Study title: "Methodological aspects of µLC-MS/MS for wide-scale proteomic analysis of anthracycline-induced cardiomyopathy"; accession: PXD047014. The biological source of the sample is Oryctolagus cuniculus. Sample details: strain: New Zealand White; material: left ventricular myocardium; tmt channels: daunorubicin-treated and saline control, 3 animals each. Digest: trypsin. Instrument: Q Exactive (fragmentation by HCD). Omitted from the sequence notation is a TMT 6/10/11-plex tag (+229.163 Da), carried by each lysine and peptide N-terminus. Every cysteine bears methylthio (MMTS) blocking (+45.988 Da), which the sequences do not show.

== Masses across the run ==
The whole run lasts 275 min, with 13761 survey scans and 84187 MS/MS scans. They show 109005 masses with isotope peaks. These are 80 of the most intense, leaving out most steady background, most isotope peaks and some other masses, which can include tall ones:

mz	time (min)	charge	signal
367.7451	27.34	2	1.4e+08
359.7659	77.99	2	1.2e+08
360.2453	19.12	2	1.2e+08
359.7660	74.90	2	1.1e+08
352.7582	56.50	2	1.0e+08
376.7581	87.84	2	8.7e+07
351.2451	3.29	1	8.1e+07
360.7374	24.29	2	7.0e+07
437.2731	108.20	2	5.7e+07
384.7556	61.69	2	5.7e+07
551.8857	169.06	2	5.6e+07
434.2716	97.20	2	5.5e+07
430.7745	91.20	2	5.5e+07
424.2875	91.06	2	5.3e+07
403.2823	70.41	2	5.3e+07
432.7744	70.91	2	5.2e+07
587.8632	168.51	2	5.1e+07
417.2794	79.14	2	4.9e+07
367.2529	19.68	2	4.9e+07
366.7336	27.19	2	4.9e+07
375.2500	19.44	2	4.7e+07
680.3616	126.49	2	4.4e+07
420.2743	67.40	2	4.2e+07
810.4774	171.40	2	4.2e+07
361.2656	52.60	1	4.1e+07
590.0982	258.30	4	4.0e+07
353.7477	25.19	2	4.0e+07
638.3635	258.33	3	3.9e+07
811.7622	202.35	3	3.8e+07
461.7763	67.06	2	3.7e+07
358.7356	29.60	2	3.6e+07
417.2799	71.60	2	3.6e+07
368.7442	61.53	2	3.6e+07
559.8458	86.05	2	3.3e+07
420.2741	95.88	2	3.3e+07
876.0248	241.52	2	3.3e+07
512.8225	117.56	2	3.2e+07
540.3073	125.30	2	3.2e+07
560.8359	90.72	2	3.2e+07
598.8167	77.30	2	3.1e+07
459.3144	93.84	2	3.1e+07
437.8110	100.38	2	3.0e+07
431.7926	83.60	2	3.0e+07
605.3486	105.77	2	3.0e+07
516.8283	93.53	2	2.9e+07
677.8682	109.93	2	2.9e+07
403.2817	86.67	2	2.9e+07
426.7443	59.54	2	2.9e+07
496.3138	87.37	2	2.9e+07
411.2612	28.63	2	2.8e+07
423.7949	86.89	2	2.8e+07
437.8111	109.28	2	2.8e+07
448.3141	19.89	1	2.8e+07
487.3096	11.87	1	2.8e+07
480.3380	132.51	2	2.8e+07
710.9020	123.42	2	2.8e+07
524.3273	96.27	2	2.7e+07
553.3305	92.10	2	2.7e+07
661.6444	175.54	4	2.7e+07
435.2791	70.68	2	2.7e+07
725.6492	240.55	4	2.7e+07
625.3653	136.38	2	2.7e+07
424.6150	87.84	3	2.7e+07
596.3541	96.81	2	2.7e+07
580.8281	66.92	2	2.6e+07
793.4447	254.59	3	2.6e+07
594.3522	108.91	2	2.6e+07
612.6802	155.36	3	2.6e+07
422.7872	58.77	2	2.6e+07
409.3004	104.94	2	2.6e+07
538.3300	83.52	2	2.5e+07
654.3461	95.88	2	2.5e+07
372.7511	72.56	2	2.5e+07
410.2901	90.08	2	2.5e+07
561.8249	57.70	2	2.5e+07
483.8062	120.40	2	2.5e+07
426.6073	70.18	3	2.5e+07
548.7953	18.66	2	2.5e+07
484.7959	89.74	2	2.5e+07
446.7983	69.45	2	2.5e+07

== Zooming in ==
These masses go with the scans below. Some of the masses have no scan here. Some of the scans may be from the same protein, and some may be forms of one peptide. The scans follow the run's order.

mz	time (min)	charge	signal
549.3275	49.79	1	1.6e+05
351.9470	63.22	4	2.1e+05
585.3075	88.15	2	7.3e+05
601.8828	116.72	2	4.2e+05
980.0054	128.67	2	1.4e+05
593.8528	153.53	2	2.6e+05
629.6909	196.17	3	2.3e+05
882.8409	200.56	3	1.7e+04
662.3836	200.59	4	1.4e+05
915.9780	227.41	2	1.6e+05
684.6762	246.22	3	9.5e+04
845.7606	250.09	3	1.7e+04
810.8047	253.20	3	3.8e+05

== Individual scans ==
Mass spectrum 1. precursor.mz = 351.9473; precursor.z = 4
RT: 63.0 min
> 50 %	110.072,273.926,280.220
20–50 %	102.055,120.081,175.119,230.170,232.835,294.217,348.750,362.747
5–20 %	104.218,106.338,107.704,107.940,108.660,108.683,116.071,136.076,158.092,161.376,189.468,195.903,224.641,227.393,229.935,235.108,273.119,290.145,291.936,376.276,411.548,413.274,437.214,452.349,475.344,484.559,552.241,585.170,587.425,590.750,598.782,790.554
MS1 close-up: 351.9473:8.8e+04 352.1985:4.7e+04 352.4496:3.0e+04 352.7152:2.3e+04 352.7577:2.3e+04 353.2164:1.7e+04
Leading candidate: KHEDFDR, 0.99
Protein: Spectrin alpha chain, non-erythrocytic 1 (SPTAN1, G1T346)
Fragment annotation: 110.072 = imm(H), 120.081 = imm(F), 230.170 = cleaved tag, 175.119 = y1, 294.217 = b1 2+, 102.055 = imm(E), 362.747 = b2 2+, 437.214 = y3, 290.145 = y2, 552.241 = y4, 158.092 = y1-NH3, 587.425 = b1, 273.119 = y2-NH3

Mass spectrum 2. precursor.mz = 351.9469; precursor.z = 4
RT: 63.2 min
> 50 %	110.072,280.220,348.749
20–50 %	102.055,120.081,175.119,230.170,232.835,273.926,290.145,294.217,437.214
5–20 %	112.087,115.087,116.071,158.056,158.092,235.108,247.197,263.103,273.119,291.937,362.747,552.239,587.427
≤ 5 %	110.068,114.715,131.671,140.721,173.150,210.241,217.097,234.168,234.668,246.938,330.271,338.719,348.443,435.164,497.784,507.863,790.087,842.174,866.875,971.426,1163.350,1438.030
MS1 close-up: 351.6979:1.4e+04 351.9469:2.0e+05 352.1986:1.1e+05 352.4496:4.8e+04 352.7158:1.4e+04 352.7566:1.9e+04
Same precursor as scan 1 and at about the same time. Shared peaks include scan 1's b1, b1 2+, b2 2+, y1, y2, y3 and y4.
Leading candidate: KHEDFDR, 0.99
Protein: Spectrin alpha chain, non-erythrocytic 1 (SPTAN1, G1T346)
Fragment annotation: 110.072 = imm(H), 175.119 = y1, 230.170 = cleaved tag, 294.217 = b1 2+, 102.055 = imm(E), 120.081 = imm(F), 290.145 = y2, 437.214 = y3, 362.747 = b2 2+, 273.119 = y2-NH3, 158.092 = y1-NH3, 235.108 = int DF-CO, 552.239 = y4, 112.087 = imm(R-NH3), 587.427 = b1, 263.103 = int DF

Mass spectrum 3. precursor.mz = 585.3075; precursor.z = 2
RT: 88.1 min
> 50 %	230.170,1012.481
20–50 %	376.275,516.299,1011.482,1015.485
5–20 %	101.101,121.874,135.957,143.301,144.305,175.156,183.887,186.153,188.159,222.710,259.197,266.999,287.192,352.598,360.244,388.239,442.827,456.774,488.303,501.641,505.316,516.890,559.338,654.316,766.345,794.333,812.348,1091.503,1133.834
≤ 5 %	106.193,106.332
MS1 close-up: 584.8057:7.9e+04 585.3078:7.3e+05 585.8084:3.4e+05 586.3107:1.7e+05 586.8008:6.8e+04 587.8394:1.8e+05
Leading candidate: none found

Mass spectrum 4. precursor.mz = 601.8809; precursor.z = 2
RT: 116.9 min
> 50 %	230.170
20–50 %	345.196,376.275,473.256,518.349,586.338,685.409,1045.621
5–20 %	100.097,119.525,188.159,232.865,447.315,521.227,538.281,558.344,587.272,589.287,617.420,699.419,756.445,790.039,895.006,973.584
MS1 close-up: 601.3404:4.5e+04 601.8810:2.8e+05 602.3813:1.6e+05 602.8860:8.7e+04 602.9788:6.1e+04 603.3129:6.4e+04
Leading candidate: DQLVAAK, 0.99
Protein: Spectrin alpha chain, non-erythrocytic 1 (SPTAN1, G1T346)
Fragment annotation: 230.170 = cleaved tag, 518.349 = y3, 473.256 = b2, 685.409 = b4, 586.338 = b3, 345.196 = b1, 376.275 = y1, 756.445 = b5, 617.420 = y4, 447.315 = y2, 558.344 = a3

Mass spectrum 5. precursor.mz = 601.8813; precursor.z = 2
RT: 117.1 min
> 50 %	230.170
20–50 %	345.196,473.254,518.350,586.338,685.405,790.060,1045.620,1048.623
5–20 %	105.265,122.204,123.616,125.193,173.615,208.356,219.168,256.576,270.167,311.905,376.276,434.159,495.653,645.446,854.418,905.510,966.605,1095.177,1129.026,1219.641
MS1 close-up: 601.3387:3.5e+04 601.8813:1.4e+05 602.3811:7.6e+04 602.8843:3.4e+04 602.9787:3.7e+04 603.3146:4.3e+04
The same precursor as scan 4 and at about the same time. The peaks in common include scan 4's b1, b2, b3, b4, y1 and y3.
Leading candidate: DQLVAAK, 0.95
Protein: Spectrin alpha chain, non-erythrocytic 1 (SPTAN1, G1T346)
Fragment annotation: 230.170 = cleaved tag, 345.196 = b1, 473.254 = b2, 518.350 = y3, 685.405 = b4, 586.338 = b3, 376.276 = y1

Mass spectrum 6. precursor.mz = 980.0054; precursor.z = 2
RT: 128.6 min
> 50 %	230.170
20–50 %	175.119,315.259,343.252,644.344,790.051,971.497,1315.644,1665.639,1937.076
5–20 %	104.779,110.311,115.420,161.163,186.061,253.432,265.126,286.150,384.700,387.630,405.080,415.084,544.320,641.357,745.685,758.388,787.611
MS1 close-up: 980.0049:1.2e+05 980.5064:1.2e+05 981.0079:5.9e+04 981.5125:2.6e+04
Leading candidate: LADDNTIGQEEIQQR, 0.90
Protein: Spectrin alpha chain, non-erythrocytic 1 (SPTAN1, G1T346)
Fragment annotation: 230.170 = cleaved tag, 343.252 = b1, 175.119 = y1, 315.259 = a1, 644.344 = b4, 971.497 = prec-NH3 2+, 758.388 = b5, 286.150 = y2-NH3, 544.320 = y4

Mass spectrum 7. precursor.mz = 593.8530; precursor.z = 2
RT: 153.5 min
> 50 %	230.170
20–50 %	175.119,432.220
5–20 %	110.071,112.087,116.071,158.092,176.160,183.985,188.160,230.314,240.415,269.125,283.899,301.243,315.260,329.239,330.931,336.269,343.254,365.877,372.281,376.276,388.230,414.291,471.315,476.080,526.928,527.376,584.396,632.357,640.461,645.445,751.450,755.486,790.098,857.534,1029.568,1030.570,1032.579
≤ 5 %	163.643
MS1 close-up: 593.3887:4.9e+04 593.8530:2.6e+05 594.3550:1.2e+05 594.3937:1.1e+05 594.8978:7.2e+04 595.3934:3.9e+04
Leading candidate: LAILDQER, 0.98
Protein: Spectrin alpha chain, non-erythrocytic 1 (SPTAN1, G1T346)
Fragment annotation: 230.170 = cleaved tag, 175.119 = y1, 432.220 = y3, 755.486 = b5, 527.376 = b3, 343.254 = b1, 158.092 = y1-NH3, 315.260 = a1, 414.291 = b2, 112.087 = imm(R-NH3), 640.461 = b4

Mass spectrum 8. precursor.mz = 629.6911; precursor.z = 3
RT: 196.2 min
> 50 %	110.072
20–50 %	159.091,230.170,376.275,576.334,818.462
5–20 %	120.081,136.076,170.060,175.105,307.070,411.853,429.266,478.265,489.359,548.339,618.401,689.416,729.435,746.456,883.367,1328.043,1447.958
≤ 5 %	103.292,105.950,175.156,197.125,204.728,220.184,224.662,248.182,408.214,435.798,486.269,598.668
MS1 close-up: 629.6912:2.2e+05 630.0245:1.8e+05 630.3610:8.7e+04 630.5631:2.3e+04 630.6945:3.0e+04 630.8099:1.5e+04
Leading candidate: AQFLEHWQELK, 0.99
Protein: Spectrin alpha chain, non-erythrocytic 1 (SPTAN1, G1T346)
Fragment annotation: 110.072 = imm(H), 818.462 = b5, 159.091 = imm(W), 230.170 = cleaved tag, 576.334 = b3, 376.275 = y1, 429.266 = b2, 689.416 = b4, 120.081 = imm(F), 618.401 = y3, 746.456 = y4, 548.339 = a3, 478.265 = b6 2+, 489.359 = y2, 729.435 = y4-NH3

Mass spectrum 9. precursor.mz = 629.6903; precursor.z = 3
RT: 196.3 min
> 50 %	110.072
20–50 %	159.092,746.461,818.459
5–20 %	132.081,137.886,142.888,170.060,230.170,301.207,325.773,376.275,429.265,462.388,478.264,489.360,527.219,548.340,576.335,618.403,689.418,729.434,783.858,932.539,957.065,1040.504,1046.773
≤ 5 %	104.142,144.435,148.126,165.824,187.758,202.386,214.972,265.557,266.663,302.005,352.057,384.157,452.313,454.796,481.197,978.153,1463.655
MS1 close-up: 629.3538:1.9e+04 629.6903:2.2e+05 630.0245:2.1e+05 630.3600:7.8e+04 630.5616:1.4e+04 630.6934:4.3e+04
Same precursor as scan 8 and at about the same time. Shared peaks include scan 8's b3, b4, b5, b6 2+, y1, y2, y3 and y4.
Leading candidate: AQFLEHWQELK, 0.99
Protein: Spectrin alpha chain, non-erythrocytic 1 (SPTAN1, G1T346)
Fragment annotation: 110.072 = imm(H), 818.459 = b5, 159.092 = imm(W), 746.461 = y4, 376.275 = y1, 230.170 = cleaved tag, 489.360 = y2, 576.335 = b3, 618.403 = y3, 689.418 = b4, 429.265 = b2, 301.207 = b1, 729.434 = y4-NH3, 548.340 = a3, 932.539 = y5, 478.264 = b6 2+

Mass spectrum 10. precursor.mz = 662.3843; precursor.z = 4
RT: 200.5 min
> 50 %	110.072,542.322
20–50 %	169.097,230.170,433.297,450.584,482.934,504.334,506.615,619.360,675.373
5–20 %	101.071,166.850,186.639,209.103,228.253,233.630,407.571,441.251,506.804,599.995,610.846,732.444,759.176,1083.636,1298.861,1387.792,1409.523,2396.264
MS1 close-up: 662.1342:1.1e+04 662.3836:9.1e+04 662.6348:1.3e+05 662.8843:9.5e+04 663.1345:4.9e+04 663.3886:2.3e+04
Leading candidate: RLEAELAAHEPAIQGVLDAGK, 0.99
Protein: Spectrin alpha chain, non-erythrocytic 1 (SPTAN1, G1T346)
Fragment annotation: 110.072 = imm(H), 542.322 = b8 2+, 675.373 = b10 2+, 619.360 = y4, 504.334 = y3, 433.297 = y2, 230.170 = cleaved tag, 482.934 = b11 3+, 169.097 = int PA, 450.584 = b10 3+, 506.615 = b12 3+, 732.444 = y5, 506.804 = b7 2+, 1083.636 = b8, 610.846 = b9 2+, 209.103 = int AH, 407.571 = b9 3+, 101.071 = imm(Q)

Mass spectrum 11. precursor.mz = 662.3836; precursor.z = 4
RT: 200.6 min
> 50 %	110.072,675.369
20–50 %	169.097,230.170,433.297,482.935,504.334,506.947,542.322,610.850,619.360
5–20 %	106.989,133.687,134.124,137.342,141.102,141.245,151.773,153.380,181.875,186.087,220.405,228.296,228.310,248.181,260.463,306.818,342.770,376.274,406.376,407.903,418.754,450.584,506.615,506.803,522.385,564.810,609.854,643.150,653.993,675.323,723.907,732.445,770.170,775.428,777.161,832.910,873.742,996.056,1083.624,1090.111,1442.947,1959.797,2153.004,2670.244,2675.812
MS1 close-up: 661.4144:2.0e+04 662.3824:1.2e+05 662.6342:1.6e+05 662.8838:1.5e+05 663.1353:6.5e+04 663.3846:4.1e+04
Same precursor as scan 10 and at about the same time. The peaks in common include scan 10's b10 2+, b10 3+, b11 3+, b12 3+, y2, y3, y4 and y5.
Leading candidate: RLEAELAAHEPAIQGVLDAGK, 0.99
Protein: Spectrin alpha chain, non-erythrocytic 1 (SPTAN1, G1T346)
Fragment annotation: 110.072 = imm(H), 675.369 = b10 2+, 542.322 = b8 2+, 482.935 = b11 3+, 619.360 = y4, 433.297 = y2, 610.850 = b9 2+, 504.334 = y3, 169.097 = int PA, 230.170 = cleaved tag, 506.947 = b12 3+ 13C, 506.803 = b7 2+, 506.615 = b12 3+, 141.102 = int PA-CO, 732.445 = y5, 450.584 = b10 3+, 376.274 = y1, 186.087 = int QG

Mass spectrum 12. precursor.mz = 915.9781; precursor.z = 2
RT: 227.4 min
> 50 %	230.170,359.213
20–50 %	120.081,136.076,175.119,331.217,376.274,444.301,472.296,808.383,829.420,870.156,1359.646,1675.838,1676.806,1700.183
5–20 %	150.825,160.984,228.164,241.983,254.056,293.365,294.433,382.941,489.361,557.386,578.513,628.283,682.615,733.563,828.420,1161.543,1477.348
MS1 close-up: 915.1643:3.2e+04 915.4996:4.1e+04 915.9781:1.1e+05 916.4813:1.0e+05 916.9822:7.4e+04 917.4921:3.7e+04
Leading candidate: ELPTAFDYIEFTR, 0.90
Protein: Spectrin alpha chain, non-erythrocytic 1 (SPTAN1, G1T346)
Fragment annotation: 230.170 = cleaved tag, 359.213 = b1, 175.119 = y1, 331.217 = a1, 472.296 = b2, 1359.646 = y11, 136.076 = imm(Y), 120.081 = imm(F), 444.301 = a2, 828.420 = y6, 1161.543 = y9

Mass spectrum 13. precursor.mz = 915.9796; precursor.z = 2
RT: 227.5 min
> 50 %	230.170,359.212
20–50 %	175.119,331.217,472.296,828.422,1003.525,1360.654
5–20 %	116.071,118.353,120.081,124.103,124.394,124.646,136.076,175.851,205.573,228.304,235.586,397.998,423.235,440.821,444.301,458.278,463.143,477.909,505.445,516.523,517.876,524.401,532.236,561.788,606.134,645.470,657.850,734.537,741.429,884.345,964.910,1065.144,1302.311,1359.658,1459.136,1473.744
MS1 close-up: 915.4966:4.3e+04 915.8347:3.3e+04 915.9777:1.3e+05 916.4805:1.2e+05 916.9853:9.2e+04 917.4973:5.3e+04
Same precursor as scan 12 and at about the same time. Recurring here: that scan's b1, b2, y1, y6 and y11.
Leading candidate: ELPTAFDYIEFTR, 0.99
Protein: Spectrin alpha chain, non-erythrocytic 1 (SPTAN1, G1T346)
Fragment annotation: 359.212 = b1, 230.170 = cleaved tag, 331.217 = a1, 472.296 = b2, 175.119 = y1, 828.422 = y6, 1360.654 = y11 13C, 1003.525 = b7, 136.076 = imm(Y), 423.235 = y3, 1359.658 = y11, 444.301 = a2, 120.081 = imm(F), 532.236 = int PTAFD, 741.429 = b5

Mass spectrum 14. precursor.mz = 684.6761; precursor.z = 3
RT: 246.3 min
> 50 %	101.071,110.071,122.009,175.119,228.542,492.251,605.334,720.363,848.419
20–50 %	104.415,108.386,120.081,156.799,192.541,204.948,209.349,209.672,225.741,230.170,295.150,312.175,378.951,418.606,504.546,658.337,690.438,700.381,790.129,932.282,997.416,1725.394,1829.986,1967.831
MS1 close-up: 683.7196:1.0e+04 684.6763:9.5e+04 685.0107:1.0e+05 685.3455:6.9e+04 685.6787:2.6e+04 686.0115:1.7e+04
Leading candidate: MMLDQCLELQLFHR, 0.99
Protein: Spectrin alpha chain, non-erythrocytic 1 (SPTAN1, G1T346)
Fragment annotation: 720.363 = b4, 175.119 = y1, 605.334 = b3, 492.251 = b2, 110.071 = imm(H), 848.419 = b5, 101.071 = imm(Q), 997.416 = b6, 312.175 = y2, 230.170 = cleaved tag, 295.150 = y2-NH3, 120.081 = imm(F)

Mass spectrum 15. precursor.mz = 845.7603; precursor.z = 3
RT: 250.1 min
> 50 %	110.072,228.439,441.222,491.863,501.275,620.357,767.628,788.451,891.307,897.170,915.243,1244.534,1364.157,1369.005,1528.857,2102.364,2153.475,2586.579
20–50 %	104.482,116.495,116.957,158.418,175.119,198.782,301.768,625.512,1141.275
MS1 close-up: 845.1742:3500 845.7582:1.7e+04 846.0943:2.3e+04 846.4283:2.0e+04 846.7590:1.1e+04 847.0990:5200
Leading candidate: NYLPAIN(+0.98)GIVFLVDCADHER, 0.75
Protein: a variant or close relative of small monomeric GTPase (SAR1A, G1SM05), if the peptide is right
Fragment annotation: 788.451 = b5, 441.222 = y3, 891.307 = y7, 620.357 = b3, 110.072 = imm(H), 1528.857 = b12-NH3, 175.119 = y1

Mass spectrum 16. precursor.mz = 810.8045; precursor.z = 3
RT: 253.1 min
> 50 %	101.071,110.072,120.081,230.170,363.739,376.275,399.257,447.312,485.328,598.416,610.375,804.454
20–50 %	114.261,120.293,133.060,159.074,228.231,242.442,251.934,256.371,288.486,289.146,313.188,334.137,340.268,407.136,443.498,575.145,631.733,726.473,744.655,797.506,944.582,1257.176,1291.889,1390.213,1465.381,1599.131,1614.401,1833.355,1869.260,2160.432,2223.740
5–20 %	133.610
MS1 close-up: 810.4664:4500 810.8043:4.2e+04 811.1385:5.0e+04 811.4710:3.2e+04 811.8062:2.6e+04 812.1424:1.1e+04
Leading candidate: IAALQAFADQLIAAGHYAK, 0.99
Protein: Spectrin alpha chain, non-erythrocytic 1 (SPTAN1, G1T346)
Fragment annotation: 120.081 = imm(F), 230.170 = cleaved tag, 485.328 = b3, 610.375 = y3, 110.072 = imm(H), 447.312 = y2, 804.454 = y5, 101.071 = imm(Q), 598.416 = b4, 376.275 = y1, 797.506 = b6, 726.473 = b5, 944.582 = b7, 334.137 = int FAD, 313.188 = int ALQ

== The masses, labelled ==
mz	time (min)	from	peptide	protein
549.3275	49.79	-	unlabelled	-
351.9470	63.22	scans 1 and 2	KHEDFDR	SPTAN1
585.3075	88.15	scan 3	unlabelled	-
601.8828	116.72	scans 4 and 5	DQLVAAK	SPTAN1
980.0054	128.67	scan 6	LADDNTIGQEEIQQR	SPTAN1
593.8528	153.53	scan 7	LAILDQER	SPTAN1
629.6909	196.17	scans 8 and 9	AQFLEHWQELK	SPTAN1
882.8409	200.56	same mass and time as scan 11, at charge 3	RLEAELAAHEPAIQGVLDAGK	SPTAN1
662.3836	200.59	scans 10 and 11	RLEAELAAHEPAIQGVLDAGK	SPTAN1
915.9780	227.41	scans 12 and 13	ELPTAFDYIEFTR	SPTAN1
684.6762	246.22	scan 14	MMLDQCLELQLFHR	SPTAN1
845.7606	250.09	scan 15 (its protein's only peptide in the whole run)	NYLPAIN(+0.98)GIVFLVDCADHER (uncertain)	a variant or close relative of SAR1A, if the peptide is right (rests on one peptide)
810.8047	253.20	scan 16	IAALQAFADQLIAAGHYAK	SPTAN1

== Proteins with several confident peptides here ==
- Scans 1, 2, 4, 5, 6, 7, 8, 9, 10, 11, 12, 13, 14 and 16: 9 peptides of Spectrin alpha chain, non-erythrocytic 1 (SPTAN1, G1T346). These scans cover residues 1463-1470, 1482-1495, 1529-1535, 1544-1562, 1856-1876, 1878-1892, 1894-1904, 2089-2095 and 2524-2536 of its 2541 residues.